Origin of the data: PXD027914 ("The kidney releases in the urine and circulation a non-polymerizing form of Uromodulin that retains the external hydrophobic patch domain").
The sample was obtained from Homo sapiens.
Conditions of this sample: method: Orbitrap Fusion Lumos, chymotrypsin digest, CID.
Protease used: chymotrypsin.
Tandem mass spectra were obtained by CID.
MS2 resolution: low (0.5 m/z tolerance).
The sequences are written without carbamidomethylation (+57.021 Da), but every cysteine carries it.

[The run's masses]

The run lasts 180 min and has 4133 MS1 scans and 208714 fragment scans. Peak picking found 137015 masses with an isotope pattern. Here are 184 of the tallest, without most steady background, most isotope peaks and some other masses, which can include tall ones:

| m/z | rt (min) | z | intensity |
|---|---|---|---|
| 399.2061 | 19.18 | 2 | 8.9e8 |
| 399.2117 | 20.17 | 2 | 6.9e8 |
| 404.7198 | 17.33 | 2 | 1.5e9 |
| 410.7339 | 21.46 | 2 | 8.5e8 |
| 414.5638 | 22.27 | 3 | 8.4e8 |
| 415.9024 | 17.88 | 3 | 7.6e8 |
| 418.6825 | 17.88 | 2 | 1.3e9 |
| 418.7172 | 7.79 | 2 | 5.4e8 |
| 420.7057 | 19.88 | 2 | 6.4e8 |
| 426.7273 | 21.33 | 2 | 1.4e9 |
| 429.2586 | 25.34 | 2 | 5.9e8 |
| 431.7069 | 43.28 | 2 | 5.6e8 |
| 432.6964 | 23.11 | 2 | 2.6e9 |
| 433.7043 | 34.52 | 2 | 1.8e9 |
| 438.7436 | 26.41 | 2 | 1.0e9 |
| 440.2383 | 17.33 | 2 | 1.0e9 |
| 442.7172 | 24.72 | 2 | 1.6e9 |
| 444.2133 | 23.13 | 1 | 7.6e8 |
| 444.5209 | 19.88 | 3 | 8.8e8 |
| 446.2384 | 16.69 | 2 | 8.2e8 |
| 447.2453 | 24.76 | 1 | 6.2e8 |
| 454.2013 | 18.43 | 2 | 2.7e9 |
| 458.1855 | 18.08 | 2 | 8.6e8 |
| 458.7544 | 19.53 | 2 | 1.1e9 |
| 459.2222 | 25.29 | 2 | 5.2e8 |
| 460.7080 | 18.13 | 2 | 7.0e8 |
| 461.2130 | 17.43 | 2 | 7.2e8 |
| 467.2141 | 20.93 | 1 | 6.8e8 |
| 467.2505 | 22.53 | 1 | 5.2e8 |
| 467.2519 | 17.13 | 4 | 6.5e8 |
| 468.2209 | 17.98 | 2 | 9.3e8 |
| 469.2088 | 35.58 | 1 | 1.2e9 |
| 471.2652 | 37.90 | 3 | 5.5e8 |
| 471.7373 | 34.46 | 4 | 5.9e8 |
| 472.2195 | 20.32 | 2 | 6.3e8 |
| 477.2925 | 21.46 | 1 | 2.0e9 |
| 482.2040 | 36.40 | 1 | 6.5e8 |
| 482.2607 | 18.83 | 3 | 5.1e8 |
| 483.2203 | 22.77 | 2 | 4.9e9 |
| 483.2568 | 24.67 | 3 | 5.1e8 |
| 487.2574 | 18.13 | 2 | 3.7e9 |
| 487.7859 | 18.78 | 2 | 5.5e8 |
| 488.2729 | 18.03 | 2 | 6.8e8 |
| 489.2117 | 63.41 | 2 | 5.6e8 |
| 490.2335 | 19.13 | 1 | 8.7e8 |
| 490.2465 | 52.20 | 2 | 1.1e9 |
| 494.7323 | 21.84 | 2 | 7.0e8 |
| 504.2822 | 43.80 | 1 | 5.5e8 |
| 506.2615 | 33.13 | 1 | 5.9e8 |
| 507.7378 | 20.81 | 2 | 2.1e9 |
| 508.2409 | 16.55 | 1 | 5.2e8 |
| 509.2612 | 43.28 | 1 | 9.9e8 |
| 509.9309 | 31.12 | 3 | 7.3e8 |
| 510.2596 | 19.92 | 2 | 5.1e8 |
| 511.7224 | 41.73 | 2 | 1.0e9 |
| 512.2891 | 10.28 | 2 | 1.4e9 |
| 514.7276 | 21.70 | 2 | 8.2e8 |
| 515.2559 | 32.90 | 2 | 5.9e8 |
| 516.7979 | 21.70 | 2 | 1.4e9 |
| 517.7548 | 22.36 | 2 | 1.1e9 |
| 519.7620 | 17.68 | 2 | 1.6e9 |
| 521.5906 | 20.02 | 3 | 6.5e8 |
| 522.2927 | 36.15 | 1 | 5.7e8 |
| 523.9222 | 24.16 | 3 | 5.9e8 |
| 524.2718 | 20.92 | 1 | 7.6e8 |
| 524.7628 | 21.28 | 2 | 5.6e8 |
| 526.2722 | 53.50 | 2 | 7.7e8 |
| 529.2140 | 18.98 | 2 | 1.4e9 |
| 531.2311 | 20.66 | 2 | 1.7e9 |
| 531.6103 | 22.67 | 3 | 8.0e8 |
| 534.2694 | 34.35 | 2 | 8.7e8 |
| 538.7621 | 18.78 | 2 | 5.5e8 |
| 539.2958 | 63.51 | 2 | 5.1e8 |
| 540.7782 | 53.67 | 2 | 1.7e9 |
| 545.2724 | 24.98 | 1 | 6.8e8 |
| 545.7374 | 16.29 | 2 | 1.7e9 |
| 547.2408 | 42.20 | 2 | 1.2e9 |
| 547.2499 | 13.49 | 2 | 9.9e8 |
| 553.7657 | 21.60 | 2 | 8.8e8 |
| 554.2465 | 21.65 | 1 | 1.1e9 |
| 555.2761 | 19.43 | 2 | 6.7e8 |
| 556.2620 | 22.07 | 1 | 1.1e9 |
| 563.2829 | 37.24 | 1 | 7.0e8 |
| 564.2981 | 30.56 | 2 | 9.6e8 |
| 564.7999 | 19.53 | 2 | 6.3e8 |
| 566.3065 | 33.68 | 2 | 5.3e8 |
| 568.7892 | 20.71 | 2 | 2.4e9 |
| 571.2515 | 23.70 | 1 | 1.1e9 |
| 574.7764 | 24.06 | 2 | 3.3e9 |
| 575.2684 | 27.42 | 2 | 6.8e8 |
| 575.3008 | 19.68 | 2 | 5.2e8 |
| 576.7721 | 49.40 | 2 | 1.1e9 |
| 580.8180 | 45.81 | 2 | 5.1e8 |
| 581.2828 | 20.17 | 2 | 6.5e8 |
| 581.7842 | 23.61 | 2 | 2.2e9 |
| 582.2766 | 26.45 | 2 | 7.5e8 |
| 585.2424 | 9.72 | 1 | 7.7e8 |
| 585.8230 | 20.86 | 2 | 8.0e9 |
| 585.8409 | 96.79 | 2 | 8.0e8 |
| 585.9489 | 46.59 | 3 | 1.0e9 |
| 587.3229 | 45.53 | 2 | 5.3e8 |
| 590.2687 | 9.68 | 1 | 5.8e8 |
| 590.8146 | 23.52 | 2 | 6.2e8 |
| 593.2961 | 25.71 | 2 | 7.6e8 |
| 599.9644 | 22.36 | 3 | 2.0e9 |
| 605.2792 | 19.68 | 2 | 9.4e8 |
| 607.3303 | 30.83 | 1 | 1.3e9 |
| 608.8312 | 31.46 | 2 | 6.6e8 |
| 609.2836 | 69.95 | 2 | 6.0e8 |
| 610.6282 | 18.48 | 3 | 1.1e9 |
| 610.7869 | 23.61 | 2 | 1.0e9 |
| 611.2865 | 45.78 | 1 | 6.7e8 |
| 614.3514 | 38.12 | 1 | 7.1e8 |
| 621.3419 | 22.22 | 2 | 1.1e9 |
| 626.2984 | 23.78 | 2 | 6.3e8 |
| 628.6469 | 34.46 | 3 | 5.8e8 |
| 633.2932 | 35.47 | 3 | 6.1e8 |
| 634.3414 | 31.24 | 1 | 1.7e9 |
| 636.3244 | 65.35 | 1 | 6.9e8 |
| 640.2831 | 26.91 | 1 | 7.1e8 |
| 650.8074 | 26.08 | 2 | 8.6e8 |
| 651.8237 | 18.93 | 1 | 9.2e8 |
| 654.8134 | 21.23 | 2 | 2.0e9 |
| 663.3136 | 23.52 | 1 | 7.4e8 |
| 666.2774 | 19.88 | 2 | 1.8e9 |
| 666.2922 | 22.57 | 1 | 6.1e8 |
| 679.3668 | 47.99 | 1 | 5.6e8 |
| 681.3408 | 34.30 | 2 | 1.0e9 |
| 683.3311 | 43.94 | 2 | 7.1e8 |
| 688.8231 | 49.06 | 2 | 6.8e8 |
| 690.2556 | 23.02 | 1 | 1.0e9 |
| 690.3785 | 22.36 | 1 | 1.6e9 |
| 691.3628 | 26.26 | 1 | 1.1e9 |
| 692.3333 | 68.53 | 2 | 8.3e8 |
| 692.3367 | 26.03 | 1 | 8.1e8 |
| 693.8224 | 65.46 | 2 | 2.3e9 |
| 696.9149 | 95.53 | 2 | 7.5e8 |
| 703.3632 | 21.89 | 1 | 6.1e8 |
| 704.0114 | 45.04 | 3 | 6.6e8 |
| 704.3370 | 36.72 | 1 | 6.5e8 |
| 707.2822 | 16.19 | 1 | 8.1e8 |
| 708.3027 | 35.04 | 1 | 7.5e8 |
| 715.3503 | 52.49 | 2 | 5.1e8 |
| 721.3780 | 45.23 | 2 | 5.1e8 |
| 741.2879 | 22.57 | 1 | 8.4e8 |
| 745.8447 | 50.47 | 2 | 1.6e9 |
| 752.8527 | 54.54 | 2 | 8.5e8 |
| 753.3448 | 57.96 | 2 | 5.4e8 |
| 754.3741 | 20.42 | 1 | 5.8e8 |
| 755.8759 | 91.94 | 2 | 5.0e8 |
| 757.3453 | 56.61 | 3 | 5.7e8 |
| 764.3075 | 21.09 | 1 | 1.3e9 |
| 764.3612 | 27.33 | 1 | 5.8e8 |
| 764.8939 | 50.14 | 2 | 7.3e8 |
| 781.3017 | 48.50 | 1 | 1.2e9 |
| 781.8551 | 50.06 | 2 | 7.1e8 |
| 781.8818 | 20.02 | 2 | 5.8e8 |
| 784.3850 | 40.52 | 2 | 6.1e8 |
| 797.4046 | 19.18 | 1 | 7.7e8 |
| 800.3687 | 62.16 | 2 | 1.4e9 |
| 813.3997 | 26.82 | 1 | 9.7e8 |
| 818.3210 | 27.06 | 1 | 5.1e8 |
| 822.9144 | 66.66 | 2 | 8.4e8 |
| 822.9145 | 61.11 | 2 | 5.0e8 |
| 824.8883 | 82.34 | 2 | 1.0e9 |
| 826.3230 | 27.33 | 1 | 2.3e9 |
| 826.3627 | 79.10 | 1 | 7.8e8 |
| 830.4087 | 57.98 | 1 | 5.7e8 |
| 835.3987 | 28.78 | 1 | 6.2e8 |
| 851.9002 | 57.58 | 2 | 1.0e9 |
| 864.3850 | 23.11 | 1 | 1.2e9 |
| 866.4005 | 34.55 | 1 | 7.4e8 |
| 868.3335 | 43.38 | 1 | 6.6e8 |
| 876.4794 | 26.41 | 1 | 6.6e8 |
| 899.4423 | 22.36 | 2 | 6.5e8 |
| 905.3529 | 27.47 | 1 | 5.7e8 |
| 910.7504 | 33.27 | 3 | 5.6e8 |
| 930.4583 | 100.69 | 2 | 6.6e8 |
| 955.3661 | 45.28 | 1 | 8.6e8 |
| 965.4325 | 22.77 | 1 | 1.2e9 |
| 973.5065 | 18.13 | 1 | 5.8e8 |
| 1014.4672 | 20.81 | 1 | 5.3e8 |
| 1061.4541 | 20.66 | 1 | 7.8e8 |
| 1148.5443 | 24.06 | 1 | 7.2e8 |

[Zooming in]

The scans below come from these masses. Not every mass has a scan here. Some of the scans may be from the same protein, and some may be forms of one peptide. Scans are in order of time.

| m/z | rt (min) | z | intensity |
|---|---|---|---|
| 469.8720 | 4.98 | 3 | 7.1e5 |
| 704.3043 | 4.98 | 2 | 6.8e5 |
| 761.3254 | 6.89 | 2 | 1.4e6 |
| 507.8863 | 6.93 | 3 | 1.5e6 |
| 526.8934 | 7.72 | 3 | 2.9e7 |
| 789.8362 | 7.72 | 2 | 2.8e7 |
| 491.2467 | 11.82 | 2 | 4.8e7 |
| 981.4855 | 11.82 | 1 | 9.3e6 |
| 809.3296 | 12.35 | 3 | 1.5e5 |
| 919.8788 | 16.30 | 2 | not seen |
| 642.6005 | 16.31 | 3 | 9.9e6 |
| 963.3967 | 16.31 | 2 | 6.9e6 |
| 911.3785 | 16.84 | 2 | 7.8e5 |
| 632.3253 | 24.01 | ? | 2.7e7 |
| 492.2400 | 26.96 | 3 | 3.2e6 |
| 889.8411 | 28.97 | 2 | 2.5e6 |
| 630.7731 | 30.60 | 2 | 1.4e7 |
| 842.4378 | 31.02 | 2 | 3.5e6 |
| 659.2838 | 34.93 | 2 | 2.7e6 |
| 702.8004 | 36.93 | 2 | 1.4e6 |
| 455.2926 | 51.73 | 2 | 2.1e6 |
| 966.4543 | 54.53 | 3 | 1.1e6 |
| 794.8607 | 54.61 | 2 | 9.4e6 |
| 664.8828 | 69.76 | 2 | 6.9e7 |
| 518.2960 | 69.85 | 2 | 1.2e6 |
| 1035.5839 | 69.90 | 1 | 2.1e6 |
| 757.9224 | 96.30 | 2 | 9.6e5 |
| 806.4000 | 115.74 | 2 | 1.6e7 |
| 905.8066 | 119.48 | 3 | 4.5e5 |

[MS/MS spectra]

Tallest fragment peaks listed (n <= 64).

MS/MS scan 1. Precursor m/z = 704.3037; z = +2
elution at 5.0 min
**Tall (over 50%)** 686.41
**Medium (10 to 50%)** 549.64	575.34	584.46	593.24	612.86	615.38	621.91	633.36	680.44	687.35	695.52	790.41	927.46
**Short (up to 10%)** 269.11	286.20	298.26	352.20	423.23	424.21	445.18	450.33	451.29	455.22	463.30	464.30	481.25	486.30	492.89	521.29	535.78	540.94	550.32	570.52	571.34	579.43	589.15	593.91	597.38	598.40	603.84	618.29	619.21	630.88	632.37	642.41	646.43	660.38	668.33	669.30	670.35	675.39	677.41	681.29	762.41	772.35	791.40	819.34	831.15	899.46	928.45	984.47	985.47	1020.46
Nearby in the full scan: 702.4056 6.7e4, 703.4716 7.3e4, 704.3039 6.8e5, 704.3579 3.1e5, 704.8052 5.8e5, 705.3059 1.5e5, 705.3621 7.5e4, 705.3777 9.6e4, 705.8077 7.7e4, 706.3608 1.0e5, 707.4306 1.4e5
Assigned peaks: 424.21 y5, 481.25 y6, 618.29 y7, 819.34 y10, 1020.46 y13, 445.18 b5, 646.43 b8, 790.41 b10, 927.46 b11, 984.47 b12, 492.89 b12^2+, 521.29 b13^2+, 593.24 b15^2+, 621.91 b16^2+, 463.30 y6-18, 686.41 b9-17, 772.35 b10-18, 675.39 a9, 899.46 a11, 695.52 precursor-18^2+, 619.21 y7 isotope, 791.40 b10 isotope, 928.45 b11 isotope, 985.47 b12 isotope
Possible peptides:
1. SGSRGGSGGSHGGGSGF (confident, 99%)

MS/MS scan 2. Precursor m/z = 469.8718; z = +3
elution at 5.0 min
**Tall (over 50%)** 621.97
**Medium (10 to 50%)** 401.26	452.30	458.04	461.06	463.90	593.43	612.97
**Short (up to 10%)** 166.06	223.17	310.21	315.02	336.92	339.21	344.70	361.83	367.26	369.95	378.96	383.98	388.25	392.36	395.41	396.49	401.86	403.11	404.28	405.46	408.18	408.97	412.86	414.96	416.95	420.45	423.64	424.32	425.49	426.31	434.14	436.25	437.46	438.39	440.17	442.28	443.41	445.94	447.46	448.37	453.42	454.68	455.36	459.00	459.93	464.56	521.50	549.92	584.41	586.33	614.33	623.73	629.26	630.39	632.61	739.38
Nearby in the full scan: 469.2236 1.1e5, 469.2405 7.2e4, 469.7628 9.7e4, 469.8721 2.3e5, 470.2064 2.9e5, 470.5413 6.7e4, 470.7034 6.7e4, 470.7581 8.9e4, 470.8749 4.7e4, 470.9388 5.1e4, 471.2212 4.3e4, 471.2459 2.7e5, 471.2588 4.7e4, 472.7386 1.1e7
Same neutral mass as scan 1, in a different charge state and at about the same time. The peaks in common include that scan's b15^2+, b16^2+ and y5.
Assigned peaks: 166.06 y1, 310.21 y3, 424.32 y5, 388.25 b4, 549.92 b14^2+, 593.43 b15^2+, 621.97 b16^2+, 401.26 y10-18^2+, 612.97 b16-18^2+
Possible peptides:
1. SGSRGGSGGSHGGGSGF (confident, 99%)

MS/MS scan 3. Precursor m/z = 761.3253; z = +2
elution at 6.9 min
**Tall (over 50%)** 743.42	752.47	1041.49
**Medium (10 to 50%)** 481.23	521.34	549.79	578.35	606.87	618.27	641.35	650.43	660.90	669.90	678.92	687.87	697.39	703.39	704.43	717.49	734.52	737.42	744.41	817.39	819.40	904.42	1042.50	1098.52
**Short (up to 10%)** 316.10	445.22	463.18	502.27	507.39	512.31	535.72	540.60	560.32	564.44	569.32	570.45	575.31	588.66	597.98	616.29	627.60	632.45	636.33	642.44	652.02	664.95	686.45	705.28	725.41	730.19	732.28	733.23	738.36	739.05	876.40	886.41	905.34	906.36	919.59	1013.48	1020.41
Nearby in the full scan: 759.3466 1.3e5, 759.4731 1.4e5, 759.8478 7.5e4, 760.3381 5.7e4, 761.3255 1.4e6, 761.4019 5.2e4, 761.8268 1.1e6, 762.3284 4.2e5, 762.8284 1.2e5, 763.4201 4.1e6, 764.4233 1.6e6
Relative to scan 2, the neutral mass is about 114.04 Da heavier. Shifted by that mass, divided by the ion's charge: scan 2's b4 to 502.27 (b6 here), b14^2+ to 606.87 (b16^2+ here), b15^2+ to 650.43 (b17^2+ here), b16^2+ to 678.92 (b18^2+ here).
Assigned peaks: 481.23 y6, 618.27 y7, 819.40 y10, 1020.41 y13, 632.45 y15^2+, 660.90 y16^2+, 704.43 y17^2+, 502.27 b6, 616.29 b8, 703.39 b9, 817.39 b11, 904.42 b12, 1041.49 b13, 521.34 b13^2+, 1098.52 b14, 549.79 b14^2+, 578.35 b15^2+, 606.87 b16^2+, 650.43 b17^2+, 678.92 b18^2+, 463.18 y6-18, 886.41 b12-18, 876.40 a12, 1013.48 a13, 752.47 precursor-18^2+, 905.34 b12 isotope, 1042.50 b13 isotope
Possible peptides:
1. GGSGSRGGSGGSHGGGSGF (confident, 99%)

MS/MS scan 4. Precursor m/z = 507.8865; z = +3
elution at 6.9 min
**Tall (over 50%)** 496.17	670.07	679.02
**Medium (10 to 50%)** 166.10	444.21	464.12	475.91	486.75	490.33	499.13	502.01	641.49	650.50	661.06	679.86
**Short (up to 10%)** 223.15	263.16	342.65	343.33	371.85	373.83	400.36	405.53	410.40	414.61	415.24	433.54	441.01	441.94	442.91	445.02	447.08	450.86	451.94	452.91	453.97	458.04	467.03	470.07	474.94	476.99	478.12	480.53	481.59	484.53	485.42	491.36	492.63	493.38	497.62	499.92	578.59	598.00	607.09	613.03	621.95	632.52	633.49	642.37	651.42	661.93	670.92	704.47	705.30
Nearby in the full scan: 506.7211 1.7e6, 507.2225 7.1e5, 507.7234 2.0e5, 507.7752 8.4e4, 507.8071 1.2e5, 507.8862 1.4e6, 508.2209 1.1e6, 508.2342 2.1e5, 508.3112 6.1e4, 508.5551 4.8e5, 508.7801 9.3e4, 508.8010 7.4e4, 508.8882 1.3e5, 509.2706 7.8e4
Same neutral mass as scan 3, at another charge and at about the same time. Recurring here: that scan's b17^2+, b18^2+, y16^2+ and y17^2+.
Assigned peaks: 166.10 y1, 223.15 y2, 661.06 y16^2+, 704.47 y17^2+, 470.07 y17^3+, 650.50 b17^2+, 679.02 b18^2+, 641.49 b17-18^2+, 670.07 b18-18^2+
Possible peptides:
1. GGSGSRGGSGGSHGGGSGF (confident, 99%)

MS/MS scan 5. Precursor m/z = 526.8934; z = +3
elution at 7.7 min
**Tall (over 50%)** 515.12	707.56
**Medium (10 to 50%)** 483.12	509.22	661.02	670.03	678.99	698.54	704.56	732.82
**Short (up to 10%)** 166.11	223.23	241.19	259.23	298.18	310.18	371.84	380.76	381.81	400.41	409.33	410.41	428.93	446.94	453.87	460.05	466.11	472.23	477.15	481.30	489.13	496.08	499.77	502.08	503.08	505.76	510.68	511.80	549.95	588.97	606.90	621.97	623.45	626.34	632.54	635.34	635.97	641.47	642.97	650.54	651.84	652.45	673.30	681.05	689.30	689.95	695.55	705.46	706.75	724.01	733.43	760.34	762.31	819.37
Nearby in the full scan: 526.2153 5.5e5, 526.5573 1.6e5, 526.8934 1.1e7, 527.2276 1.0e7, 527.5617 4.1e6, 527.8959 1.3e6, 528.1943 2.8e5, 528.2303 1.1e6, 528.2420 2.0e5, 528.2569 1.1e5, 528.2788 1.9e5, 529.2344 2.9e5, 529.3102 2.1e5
Against scan 4, this peptide measures about 57.02 Da heavier. Shared peaks include that scan's y1, y2, y16^2+ and y17^2+. Moved by the same mass, divided by the ion's charge: scan 4's b17^2+ to 678.99 (b18^2+ here), b18^2+ to 707.56 (b19^2+ here), y17^3+ to 489.13 (y18^3+ here).
Assigned peaks: 166.11 y1, 223.23 y2, 762.31 y9, 819.37 y10, 410.41 y10^2+, 453.87 y11^2+, 510.68 y13^2+, 588.97 y14^2+, 632.54 y15^2+, 661.02 y16^2+, 704.56 y17^2+, 732.82 y18^2+, 489.13 y18^3+, 259.23 b4, 760.34 b10, 606.90 b16^2+, 635.34 b17^2+, 678.99 b18^2+, 707.56 b19^2+, 483.12 y18-18^3+, 670.03 b18-18^2+, 698.54 b19-18^2+
Possible peptides:
1. GGGSGSRGGSGGSHGGGSGF (confident, 99%)

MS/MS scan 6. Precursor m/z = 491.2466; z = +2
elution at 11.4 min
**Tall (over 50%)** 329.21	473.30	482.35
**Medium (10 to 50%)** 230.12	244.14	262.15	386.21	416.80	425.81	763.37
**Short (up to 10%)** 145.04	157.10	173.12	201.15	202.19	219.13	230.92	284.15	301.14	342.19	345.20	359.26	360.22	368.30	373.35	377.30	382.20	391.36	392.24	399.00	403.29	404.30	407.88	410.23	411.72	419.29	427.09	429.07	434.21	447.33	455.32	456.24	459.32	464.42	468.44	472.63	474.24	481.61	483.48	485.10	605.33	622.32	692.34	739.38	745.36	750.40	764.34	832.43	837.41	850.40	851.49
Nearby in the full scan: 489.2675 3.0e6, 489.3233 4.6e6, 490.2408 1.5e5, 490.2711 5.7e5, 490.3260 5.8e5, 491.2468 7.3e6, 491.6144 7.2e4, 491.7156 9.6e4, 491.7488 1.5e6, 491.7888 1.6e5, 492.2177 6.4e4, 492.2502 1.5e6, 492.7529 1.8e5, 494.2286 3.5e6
Assigned peaks: 219.13 y2, 622.32 y7, 360.22 b4, 447.33 b5, 605.33 b7, 692.34 b8, 763.37 b9, 850.40 b10, 425.81 b10^2+, 745.36 b9-18, 832.43 b10-18, 416.80 b10-18^2+, 482.35 precursor-18^2+, 764.34 b9 isotope, 851.49 b10 isotope
Possible peptides:
1. SGSKSGTSASL (confident, 99%)

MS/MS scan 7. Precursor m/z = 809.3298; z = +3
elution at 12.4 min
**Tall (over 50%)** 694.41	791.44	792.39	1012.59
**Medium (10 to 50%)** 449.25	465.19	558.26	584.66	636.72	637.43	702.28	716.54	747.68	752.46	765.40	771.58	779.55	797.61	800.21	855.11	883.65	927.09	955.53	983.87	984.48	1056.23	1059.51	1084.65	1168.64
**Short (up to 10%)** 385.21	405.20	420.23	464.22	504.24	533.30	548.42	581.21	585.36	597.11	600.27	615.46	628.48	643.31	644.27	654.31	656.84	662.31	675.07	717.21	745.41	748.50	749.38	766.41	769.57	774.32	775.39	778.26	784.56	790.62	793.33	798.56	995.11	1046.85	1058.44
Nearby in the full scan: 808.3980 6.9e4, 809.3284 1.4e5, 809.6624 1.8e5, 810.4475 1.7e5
Assigned peaks: 558.26 y7, 615.46 y8, 716.54 y19^2+, 855.11 y22^2+, 883.65 y23^2+, 927.09 y24^2+, 955.53 y25^2+, 637.43 y25^3+, 983.87 y26^2+, 1012.59 y27^2+, 1056.23 y28^2+, 1084.65 y29^2+, 752.46 y30^3+, 771.58 y31^3+, 790.62 y32^3+, 775.39 b12, 654.31 y9-18, 385.21 b6-18, 643.31 b10-18, 797.61 y20^2+ or b22-17^2+
Possible peptides:
1. GGGSGSGGGSGGGYGGGSGSRGGSGGSHGGGSG (fairly confident, 90%)

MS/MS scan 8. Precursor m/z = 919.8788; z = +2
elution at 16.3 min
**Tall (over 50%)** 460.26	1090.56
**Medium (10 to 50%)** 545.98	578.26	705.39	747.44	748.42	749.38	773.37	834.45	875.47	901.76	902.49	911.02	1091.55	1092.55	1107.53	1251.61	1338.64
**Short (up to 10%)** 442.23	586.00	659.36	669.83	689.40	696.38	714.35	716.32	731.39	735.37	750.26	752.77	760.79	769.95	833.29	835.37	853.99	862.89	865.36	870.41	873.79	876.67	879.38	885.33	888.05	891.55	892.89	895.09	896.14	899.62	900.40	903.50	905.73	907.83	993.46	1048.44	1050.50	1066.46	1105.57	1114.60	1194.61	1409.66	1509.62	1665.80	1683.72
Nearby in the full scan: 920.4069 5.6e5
Assigned peaks: 659.36 y7, 716.32 y8, 773.37 y9, 993.46 y11, 1050.50 y12, 1107.53 y13, 1194.61 y14, 1251.61 y15, 1338.64 y16, 669.83 y16^2+, 1409.66 y17, 705.39 y17^2+, 769.95 y18^2+, 834.45 y19^2+, 862.89 y20^2+, 891.55 y21^2+, 1066.46 b13, 1509.62 b19, 1683.72 b21, 1090.56 y13-17, 696.38 y17-18^2+, 714.35 b9-18, 885.33 b12-18, 1048.44 b13-18, 1105.57 b14-18, 1665.80 b21-18, 875.47 a12, 911.02 precursor-18^2+, 1091.55 y13-17 isotope
Possible peptides:
1. GGGEEASGSGGGYGGGSGKSSH (confident, 99%)

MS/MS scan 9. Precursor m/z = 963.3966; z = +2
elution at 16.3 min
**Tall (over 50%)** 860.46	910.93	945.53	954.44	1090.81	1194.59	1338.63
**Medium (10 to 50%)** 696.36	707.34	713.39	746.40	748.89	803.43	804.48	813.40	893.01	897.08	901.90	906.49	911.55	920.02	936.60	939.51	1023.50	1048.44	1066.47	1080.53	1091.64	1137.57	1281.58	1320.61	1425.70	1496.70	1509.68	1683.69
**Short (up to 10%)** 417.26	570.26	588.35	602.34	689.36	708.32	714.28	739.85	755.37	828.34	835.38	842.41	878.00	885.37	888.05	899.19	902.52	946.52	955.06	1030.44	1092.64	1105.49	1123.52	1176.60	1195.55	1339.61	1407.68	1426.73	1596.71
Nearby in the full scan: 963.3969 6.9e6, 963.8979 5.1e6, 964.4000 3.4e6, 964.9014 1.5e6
Against scan 8, this peptide measures about 87.04 Da heavier. Shared peaks include scan 8's b13, b19 and b21. Shifted by that mass: scan 8's y7 to 746.40 (y8 here), y8 to 803.43 (y9 here), y9 to 860.46 (y10 here), y11 to 1080.53 (y12 here), y12 to 1137.57 (y13 here).
Assigned peaks: 417.26 y4, 602.34 y6, 689.36 y7, 746.40 y8, 803.43 y9, 860.46 y10, 1023.50 y11, 1080.53 y12, 1137.57 y13, 1194.59 y14, 1281.58 y15, 1338.63 y16, 1425.70 y17, 713.39 y17^2+, 1496.70 y18, 748.89 y18^2+, 813.40 y19^2+, 878.00 y20^2+, 906.49 y21^2+, 588.35 b7, 1066.47 b13, 1123.52 b14, 1509.68 b19, 755.37 b19^2+, 1596.71 b20, 1683.69 b21, 910.93 b22^2+, 1176.60 y14-18, 1320.61 y16-18, 1407.68 y17-18, 739.85 y18-18^2+, 570.26 b7-18, 828.34 b11-18, 885.37 b12-18, 1048.44 b13-18, 1105.49 b14-18, 842.41 y10-18 or b21^2+, 954.44 precursor-18^2+, 804.48 y9 isotope, 1195.55 y14 isotope, 1339.61 y16 isotope, 1426.73 y17 isotope
Possible peptides:
1. GGGEEASGSGGGYGGGSGKSSHS (confident, 99%)

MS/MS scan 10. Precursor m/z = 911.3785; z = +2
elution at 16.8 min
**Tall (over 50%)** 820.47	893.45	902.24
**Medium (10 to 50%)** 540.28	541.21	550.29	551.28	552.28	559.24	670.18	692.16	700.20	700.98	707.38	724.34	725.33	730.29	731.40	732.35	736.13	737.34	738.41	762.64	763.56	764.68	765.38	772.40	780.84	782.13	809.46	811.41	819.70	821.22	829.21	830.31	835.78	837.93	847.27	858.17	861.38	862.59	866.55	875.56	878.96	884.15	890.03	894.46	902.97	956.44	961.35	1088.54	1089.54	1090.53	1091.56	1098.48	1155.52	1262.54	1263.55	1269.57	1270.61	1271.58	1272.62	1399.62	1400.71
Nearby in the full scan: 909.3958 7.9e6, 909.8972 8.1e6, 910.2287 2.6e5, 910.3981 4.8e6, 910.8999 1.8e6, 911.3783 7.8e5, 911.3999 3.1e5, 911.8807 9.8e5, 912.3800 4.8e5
Assigned peaks: 724.34 y9, 861.38 y10, 1263.55 y16, 559.24 b7, 961.35 b13, 1098.48 b14, 1155.52 b15, 1269.57 b17, 541.21 b7-18, 902.24 precursor-18^2+
Possible peptides:
1. GGGSGSRGGSGGSHGGGSGFGGE (fairly confident, 90%)

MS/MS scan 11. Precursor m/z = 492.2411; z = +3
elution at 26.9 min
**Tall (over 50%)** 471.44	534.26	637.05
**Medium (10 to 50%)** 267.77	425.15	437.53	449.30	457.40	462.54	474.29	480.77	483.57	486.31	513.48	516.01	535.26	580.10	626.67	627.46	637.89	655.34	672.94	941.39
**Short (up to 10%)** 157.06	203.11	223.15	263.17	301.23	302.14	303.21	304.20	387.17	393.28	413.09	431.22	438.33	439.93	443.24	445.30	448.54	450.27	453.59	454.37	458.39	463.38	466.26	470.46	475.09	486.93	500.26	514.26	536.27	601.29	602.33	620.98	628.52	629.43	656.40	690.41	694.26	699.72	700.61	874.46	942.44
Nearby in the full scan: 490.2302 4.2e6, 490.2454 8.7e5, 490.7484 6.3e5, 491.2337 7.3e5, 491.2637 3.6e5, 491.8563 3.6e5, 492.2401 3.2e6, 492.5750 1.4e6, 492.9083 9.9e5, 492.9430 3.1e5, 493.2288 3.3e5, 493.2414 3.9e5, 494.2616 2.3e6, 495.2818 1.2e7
Assigned peaks: 534.26 y4, 267.77 y4^2+, 690.41 y6, 874.46 y8, 516.01 y9^2+, 580.10 y10^2+, 637.05 y11^2+, 425.15 y11^3+, 694.26 y12^2+, 203.11 b2, 445.30 b4, 601.29 b5, 393.28 b7^2+, 941.39 b9, 471.44 b9^2+, 655.34 b12^2+, 304.20 y2-18, 486.31 precursor-18^3+, 535.26 y4 isotope, 942.44 b9 isotope
Possible peptides:
1. SN(+0.98)NQRPSGVPDRF (fairly confident, 90%)

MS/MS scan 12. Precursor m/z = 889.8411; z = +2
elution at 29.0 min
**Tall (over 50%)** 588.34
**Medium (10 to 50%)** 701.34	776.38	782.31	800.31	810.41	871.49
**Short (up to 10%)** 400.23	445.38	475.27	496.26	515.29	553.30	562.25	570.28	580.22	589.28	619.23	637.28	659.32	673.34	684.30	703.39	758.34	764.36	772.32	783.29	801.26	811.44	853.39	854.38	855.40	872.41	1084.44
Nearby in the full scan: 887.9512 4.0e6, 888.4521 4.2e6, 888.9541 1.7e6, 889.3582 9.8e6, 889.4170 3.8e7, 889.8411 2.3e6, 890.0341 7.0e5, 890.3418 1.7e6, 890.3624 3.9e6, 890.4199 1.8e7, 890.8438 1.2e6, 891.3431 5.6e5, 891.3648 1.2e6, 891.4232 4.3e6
Assigned peaks: no assignments
Possible peptides:
1. GGESGGSYGGGEEASGSGGGY (tentative, 60%)

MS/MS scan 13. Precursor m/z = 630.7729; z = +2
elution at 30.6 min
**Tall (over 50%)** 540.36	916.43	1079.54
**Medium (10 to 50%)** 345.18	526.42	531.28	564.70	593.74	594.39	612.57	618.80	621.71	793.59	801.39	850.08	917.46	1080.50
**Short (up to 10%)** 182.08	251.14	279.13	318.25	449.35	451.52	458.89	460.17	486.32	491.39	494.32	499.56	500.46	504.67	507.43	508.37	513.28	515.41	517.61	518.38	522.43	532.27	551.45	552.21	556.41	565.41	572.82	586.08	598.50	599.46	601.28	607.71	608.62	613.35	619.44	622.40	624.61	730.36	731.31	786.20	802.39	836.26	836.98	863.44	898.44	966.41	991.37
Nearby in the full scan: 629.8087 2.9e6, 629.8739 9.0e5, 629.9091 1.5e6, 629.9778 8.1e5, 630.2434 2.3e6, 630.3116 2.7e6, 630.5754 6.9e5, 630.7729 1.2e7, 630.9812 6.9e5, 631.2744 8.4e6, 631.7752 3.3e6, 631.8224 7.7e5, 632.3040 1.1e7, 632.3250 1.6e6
Assigned peaks: 182.08 y1, 345.18 y2, 460.17 y3, 531.28 y4, 991.37 y8, 486.32 b4, 601.28 b5, 730.36 b6, 801.39 b7, 916.43 b8, 1079.54 b9, 540.36 b9^2+, 513.28 y4-18, 898.44 b8-18, 621.71 precursor-18^2+, 532.27 y4 isotope, 731.31 b6 isotope, 802.39 b7 isotope, 917.46 b8 isotope, 1080.50 b9 isotope
Possible peptides:
1. LRSEDEADYY (confident, 99%)

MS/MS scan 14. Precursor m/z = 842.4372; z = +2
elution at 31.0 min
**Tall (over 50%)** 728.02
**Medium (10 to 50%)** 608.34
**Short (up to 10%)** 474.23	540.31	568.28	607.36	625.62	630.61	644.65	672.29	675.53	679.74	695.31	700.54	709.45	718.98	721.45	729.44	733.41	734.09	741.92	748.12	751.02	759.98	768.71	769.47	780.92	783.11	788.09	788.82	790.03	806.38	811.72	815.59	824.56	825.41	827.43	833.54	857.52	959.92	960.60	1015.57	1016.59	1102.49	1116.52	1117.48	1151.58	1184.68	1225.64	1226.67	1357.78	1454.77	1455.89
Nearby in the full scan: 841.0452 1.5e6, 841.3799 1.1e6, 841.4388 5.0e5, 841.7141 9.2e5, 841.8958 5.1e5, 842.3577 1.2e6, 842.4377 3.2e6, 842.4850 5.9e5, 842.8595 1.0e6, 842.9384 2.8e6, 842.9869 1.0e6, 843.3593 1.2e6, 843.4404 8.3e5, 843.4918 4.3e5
Assigned peaks: 857.52 y8, 1454.77 y15, 728.02 y15^2+, 827.43 b9, 790.03 b16^2+, 718.98 y15-18^2+, 783.11 y16-18^2+, 709.45 b8-17, 833.54 precursor-18^2+, 1455.89 y15 isotope
Possible peptides:
1. TQPPSASGTPGQRVTIS (confident, 99%)

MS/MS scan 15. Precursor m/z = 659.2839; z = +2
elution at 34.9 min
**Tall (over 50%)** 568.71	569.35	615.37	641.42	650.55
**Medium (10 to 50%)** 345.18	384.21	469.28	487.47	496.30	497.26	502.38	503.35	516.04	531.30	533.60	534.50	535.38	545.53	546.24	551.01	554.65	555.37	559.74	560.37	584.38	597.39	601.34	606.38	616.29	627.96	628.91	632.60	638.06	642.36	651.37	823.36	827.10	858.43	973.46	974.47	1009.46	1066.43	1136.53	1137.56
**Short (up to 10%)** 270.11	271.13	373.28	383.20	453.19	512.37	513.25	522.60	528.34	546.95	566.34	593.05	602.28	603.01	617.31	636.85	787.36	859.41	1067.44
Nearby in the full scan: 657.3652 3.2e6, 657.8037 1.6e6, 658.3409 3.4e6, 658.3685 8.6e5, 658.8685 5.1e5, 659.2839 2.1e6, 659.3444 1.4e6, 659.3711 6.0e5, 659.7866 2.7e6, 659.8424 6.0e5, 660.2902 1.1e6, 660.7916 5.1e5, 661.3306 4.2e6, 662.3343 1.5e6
Relative to scan 13, this peptide measures about 57.02 Da heavier. Shared peaks include that scan's y2 and y4. Moved by the same mass, divided by the ion's charge: that scan's b6 to 787.36 (b7 here), b7 to 858.43 (b8 here), b8 to 973.46 (b9 here), b9 to 1136.53 (b10 here), b9^2+ to 568.71 (b10^2+ here).
Assigned peaks: 345.18 y2, 531.30 y4, 787.36 b7, 858.43 b8, 973.46 b9, 1136.53 b10, 568.71 b10^2+, 513.25 y4-18, 650.55 precursor-18^2+, 859.41 b8 isotope, 974.47 b9 isotope
Possible peptides:
1. GLRSEDEADYY (leaning, 75%)

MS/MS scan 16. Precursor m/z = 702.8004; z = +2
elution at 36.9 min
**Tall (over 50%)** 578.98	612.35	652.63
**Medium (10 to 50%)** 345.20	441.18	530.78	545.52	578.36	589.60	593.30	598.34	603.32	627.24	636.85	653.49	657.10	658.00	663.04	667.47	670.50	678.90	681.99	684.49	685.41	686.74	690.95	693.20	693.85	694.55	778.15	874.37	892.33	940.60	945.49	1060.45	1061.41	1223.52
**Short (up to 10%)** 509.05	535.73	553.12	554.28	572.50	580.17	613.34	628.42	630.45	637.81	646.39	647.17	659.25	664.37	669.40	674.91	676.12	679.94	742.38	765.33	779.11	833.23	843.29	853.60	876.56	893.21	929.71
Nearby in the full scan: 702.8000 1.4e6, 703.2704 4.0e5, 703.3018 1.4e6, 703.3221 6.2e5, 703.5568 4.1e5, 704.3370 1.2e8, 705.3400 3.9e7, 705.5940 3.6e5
Compared with scan 13, the neutral mass is about 144.05 Da heavier. Shared peaks include that scan's y2. Moved by the same mass: scan 13's b4 to 630.45 (b6 here), b6 to 874.37 (b8 here), b7 to 945.49 (b9 here), b8 to 1060.45 (b10 here), b9 to 1223.52 (b11 here).
Assigned peaks: 345.20 y2, 659.25 y11^2+, 630.45 b6, 874.37 b8, 945.49 b9, 1060.45 b10, 1223.52 b11, 612.35 b6-18 or b11^2+, 693.85 precursor-18^2+, 1061.41 b10 isotope
Possible peptides:
1. SGLRSEDEADYY (confident, 99%)

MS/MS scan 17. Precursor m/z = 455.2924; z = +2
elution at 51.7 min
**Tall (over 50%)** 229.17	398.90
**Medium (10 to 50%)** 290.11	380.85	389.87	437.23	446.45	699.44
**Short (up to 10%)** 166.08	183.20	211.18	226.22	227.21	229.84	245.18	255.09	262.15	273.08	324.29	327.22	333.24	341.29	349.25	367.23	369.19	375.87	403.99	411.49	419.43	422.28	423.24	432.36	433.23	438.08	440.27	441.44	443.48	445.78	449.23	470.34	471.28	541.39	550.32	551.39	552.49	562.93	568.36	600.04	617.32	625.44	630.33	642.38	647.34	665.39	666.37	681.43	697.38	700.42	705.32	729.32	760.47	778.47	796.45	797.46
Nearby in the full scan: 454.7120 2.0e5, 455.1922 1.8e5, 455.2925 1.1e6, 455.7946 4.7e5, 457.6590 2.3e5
Assigned peaks: 245.18 y2, 470.34 y4, 541.39 y5, 699.44 y7, 796.45 y8, 398.90 y8^2+, 211.18 b2, 369.19 b4, 440.27 b5, 665.39 b7, 380.85 b8-18^2+, 183.20 a2, 389.87 b8^2+ or y8-18^2+, 446.45 precursor-18^2+, 441.44 b5 isotope, 471.28 y4 isotope, 666.37 b7 isotope, 700.42 y7 isotope, 797.46 y8 isotope
Possible peptides:
1. LPGTAPKLL (confident, 98%)

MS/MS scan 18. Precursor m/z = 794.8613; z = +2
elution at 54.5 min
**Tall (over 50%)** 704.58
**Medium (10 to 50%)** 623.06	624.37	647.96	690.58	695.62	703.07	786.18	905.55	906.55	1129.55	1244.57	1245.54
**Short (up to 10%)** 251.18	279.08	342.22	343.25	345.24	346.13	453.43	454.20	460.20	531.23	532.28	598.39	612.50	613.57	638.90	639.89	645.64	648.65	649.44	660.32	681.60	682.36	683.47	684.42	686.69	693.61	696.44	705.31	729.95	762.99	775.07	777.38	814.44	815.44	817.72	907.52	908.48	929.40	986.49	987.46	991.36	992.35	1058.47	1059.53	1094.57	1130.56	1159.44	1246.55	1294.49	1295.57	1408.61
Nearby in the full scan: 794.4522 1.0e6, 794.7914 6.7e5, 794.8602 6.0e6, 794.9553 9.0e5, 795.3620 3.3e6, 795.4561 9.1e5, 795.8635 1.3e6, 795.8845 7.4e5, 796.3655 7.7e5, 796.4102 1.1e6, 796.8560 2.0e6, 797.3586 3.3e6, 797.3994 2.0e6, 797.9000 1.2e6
Relative to scan 16, the neutral mass is about 184.12 Da heavier. Recurring here: that scan's y2. Moved by the same mass: that scan's b6 to 814.44 (b8 here), b8 to 1058.47 (b10 here), b9 to 1129.55 (b11 here), b10 to 1244.57 (b12 here).
Assigned peaks: 345.24 y2, 460.20 y3, 531.23 y4, 660.32 y5, 991.36 y8, 703.07 y12^2+, 598.39 b6, 814.44 b8, 929.40 b9, 1058.47 b10, 1129.55 b11, 1244.57 b12, 623.06 b12^2+, 704.58 b13^2+, 786.18 precursor-18^2+, 815.44 b8 isotope, 1059.53 b10 isotope, 1130.56 b11 isotope, 1245.54 b12 isotope
Possible peptides:
1. AISGLRSEDEADYY (confident, 98%)

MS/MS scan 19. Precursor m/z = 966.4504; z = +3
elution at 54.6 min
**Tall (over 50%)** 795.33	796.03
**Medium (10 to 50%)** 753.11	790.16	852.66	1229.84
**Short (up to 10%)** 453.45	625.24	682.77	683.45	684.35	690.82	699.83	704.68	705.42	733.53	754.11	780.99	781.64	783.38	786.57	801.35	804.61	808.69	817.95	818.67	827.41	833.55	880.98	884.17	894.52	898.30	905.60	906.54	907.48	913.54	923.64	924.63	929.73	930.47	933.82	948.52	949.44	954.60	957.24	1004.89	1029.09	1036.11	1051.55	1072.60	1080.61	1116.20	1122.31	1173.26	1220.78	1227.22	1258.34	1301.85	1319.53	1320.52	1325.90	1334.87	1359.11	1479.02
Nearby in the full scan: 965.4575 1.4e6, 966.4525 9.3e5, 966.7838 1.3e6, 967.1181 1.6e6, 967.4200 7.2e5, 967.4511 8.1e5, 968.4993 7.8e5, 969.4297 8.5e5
Against scan 14, this peptide measures about 1213.47 Da heavier. The peaks in common include scan 14's b9 and b16^2+. Moved by the same mass, divided by the ion's charge: scan 14's y15^2+ to 1334.87 (y27^2+ here).
Assigned peaks: 1319.53 y13, 1036.11 y20^2+, 1334.87 y27^2+, 827.41 b9, 790.16 b16^2+, 833.55 b17^2+, 1173.26 b24^2+, 1229.84 b25^2+, 1301.85 b27^2+, 906.54 b10-18, 780.99 b16-18^2+, 1320.52 y13 isotope
Possible peptides:
1. TQPPSASGTPGQRVTISCSGSSSNIGSNY (confident, 99%)

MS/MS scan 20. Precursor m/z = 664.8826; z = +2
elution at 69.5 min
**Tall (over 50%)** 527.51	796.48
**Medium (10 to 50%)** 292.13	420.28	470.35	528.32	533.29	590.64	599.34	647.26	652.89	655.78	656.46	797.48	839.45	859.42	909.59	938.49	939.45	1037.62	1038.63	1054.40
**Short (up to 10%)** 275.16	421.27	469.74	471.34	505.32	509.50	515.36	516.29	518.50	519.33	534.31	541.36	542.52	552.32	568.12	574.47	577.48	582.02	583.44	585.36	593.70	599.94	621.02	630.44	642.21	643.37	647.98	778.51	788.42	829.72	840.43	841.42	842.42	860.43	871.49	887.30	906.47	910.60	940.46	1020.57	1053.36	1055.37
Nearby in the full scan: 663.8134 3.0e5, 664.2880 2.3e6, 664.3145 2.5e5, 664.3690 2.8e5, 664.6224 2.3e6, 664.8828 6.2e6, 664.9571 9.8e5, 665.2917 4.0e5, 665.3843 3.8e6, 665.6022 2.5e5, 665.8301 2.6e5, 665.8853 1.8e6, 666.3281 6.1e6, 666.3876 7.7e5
Against scan 17, the neutral mass is about 419.18 Da heavier. Recurring here: that scan's y4, y5 and y8. Shifted by that mass: scan 17's b2 to 630.44 (b5 here), b4 to 788.42 (b7 here), b5 to 859.42 (b8 here).
Assigned peaks: 470.35 y4, 541.36 y5, 796.48 y8, 909.59 y9, 1037.62 y10, 583.44 y11^2+, 292.13 b2, 420.28 b3, 533.29 b4, 630.44 b5, 788.42 b7, 859.42 b8, 599.34 b11^2+, 778.51 y8-18, 1020.57 y10-17, 275.16 b2-17, 515.36 b4-18, 516.29 b4-17, 938.49 b9-18, 939.45 b9-17, 505.32 a4, 655.78 precursor-18^2+, 421.27 b3 isotope, 471.34 y4 isotope, 534.31 b4 isotope, 542.52 y5 isotope, 797.48 y8 isotope, 860.43 b8 isotope, 910.60 y9 isotope, 940.46 b9-17 isotope, 1038.63 y10 isotope
Possible peptides:
1. YQQLPGTAPKLL (confident, 99%)

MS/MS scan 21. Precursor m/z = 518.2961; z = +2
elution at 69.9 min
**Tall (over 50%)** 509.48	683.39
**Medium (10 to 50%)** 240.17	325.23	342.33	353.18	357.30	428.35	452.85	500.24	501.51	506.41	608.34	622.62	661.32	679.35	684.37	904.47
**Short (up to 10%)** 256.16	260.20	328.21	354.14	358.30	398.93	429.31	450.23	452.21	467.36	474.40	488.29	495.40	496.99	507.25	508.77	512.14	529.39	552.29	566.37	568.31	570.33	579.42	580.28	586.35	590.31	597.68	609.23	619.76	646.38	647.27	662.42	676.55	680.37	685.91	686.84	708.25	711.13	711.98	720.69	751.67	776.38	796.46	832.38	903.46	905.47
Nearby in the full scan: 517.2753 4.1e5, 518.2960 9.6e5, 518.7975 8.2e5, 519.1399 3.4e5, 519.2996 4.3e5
Assigned peaks: 260.20 y2, 357.30 y3, 428.35 y4, 529.39 y5, 586.35 y6, 683.39 y7, 342.33 y7^2+, 796.46 y8, 398.93 y8^2+, 240.17 b2, 353.18 b3, 450.23 b4, 608.34 b6, 679.35 b7, 776.38 b8, 904.47 b9, 452.85 b9^2+, 568.31 y6-18, 590.31 b6-18, 661.32 b7-18, 325.23 a3, 509.48 precursor-18^2+, 354.14 b3 isotope, 358.30 y3 isotope, 429.31 y4 isotope, 609.23 b6 isotope, 662.42 b7-18 isotope, 680.37 b7 isotope, 684.37 y7 isotope, 905.47 b9 isotope
Possible peptides:
1. (-17.03)-QQLPGTAPKL (confident, 99%)

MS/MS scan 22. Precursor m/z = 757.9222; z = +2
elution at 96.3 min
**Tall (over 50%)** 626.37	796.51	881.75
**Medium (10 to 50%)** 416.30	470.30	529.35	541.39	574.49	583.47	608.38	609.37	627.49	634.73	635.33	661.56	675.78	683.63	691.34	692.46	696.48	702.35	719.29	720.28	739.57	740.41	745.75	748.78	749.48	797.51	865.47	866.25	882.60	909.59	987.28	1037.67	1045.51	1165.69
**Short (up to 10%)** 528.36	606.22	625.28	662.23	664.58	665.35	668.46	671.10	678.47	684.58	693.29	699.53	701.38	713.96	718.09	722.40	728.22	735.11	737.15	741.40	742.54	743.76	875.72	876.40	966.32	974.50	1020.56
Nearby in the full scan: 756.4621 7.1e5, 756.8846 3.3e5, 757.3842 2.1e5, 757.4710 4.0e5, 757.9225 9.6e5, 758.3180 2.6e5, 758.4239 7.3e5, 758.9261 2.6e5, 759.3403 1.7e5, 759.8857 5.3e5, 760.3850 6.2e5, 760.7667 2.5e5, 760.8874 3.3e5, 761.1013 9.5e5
Relative to scan 20, this peptide measures about 186.08 Da heavier. Recurring here: that scan's y4, y5, y8, y9, y10 and y11^2+. Moved by the same mass: scan 20's b3 to 606.22 (b4 here), b4 to 719.29 (b5 here), b7 to 974.50 (b8 here), b8 to 1045.51 (b9 here).
Assigned peaks: 470.30 y4, 541.39 y5, 699.53 y7, 796.51 y8, 909.59 y9, 1037.67 y10, 1165.69 y11, 583.47 y11^2+, 606.22 b4, 719.29 b5, 974.50 b8, 1045.51 b9, 701.38 b5-18, 702.35 b5-17, 691.34 a5, 720.28 b5 isotope, 797.51 y8 isotope
Possible peptides:
1. WYQQLPGTAPKLL (confident, 99%)

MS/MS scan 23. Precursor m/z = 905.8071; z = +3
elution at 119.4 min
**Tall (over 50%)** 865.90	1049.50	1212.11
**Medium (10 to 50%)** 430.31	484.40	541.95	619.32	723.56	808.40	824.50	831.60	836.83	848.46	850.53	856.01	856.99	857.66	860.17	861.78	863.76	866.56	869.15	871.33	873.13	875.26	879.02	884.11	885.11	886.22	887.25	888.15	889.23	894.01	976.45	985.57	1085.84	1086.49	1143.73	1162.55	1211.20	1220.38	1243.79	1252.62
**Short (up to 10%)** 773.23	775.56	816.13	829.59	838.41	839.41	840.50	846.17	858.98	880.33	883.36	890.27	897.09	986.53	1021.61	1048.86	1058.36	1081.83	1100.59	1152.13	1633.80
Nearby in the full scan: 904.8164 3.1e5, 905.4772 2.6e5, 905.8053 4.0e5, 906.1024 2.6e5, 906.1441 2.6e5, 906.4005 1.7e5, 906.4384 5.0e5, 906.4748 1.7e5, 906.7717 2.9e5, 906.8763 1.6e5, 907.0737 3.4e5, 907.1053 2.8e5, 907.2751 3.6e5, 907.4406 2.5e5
Assigned peaks: 430.31 y4, 985.57 y9, 1100.59 y10, 1633.80 y15, 875.26 y16^2+, 484.40 b9^2+, 541.95 b10^2+, 723.56 b13^2+, 865.90 b16^2+, 1021.61 b19^2+, 1086.49 b20^2+, 1143.73 b21^2+, 824.50 a8, 773.23 y7 or b14^2+, 808.40 b15^2+ or y15-18^2+, 986.53 y9 isotope
Possible peptides:
1. IRGGRVVNDDFSEVADVLVEDGVVR (fairly confident, 90%)

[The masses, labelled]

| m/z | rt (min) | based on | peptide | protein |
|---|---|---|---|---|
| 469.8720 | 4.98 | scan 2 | SGSRGGSGGSHGGGSGF | KRT9 (or a close relative), a contaminant |
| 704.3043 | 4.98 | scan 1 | SGSRGGSGGSHGGGSGF | KRT9 (or a close relative), a contaminant |
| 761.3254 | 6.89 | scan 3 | GGSGSRGGSGGSHGGGSGF | KRT9 (or a close relative), a contaminant |
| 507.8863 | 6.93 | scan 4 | GGSGSRGGSGGSHGGGSGF | KRT9 (or a close relative), a contaminant |
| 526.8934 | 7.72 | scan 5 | GGGSGSRGGSGGSHGGGSGF | KRT9 (or a close relative), a contaminant |
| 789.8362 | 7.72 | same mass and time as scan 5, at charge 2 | GGGSGSRGGSGGSHGGGSGF | KRT9 (or a close relative), a contaminant |
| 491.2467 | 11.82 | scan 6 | SGSKSGTSASL | IGLV1-47 (or a close relative) |
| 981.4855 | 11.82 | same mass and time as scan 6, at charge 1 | SGSKSGTSASL | IGLV1-47 (or a close relative) |
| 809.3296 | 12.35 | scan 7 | GGGSGSGGGSGGGYGGGSGSRGGSGGSHGGGSG | KRT9 (or a close relative), a contaminant |
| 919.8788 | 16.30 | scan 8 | GGGEEASGSGGGYGGGSGKSSH | KRT9 (or a close relative), a contaminant |
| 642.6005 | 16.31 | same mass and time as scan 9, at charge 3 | GGGEEASGSGGGYGGGSGKSSHS | KRT9 (or a close relative), a contaminant |
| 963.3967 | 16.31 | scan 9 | GGGEEASGSGGGYGGGSGKSSHS | KRT9 (or a close relative), a contaminant |
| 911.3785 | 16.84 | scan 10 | GGGSGSRGGSGGSHGGGSGFGGE | KRT9 (or a close relative), a contaminant |
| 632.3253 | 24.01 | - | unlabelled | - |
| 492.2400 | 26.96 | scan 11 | SN(+0.98)NQRPSGVPDRF | IGLV1-47 (or a close relative) |
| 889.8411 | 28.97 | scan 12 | GGESGGSYGGGEEASGSGGGY (uncertain) | KRT9 (or a close relative), a contaminant, if the peptide is right |
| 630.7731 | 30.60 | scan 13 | LRSEDEADYY | IGLV1-47 |
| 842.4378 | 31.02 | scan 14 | TQPPSASGTPGQRVTIS | IGLV1-47 (or a close relative) |
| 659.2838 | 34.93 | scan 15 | GLRSEDEADYY (uncertain) | IGLV1-47, if the peptide is right |
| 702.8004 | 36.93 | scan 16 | SGLRSEDEADYY | IGLV1-47 |
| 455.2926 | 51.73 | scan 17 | LPGTAPKLL | IGLV1-47 (or a close relative) |
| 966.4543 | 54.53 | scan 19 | TQPPSASGTPGQRVTISCSGSSSNIGSNY | IGLV1-47 |
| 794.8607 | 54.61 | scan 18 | AISGLRSEDEADYY | IGLV1-47 |
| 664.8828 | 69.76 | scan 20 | YQQLPGTAPKLL | IGLV1-47 (or a close relative) |
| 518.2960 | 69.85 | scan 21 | (-17.03)-QQLPGTAPKL | IGLV1-47 (or a close relative) |
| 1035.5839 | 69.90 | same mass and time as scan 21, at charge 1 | (-17.03)-QQLPGTAPKL | IGLV1-47 (or a close relative) |
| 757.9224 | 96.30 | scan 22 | WYQQLPGTAPKLL | IGLV1-47 (or a close relative) |
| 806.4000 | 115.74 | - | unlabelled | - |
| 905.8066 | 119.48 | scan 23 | IRGGRVVNDDFSEVADVLVEDGVVR | DPYS |

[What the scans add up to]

- Scans 1, 2, 3, 4, 5, 7, 8, 9 and 10: 7 peptides of Keratin, type I cytoskeletal 9 (KRT9, P35527), a common contaminant. These scans cover residues 559-595 and 601-623 of its 623 residues. Scan 12 may belong here too.
- Scans 6, 11, 13, 14, 16, 17, 18, 19, 20, 21 and 22: 11 peptides of Immunoglobulin lambda variable 1-47 (IGLV1-47, P01700). These scans cover residues 24-52, 55-67 and 70-107 of its 117 residues. 7 of the peptides could also come from a close relative. Scan 15 may belong here too.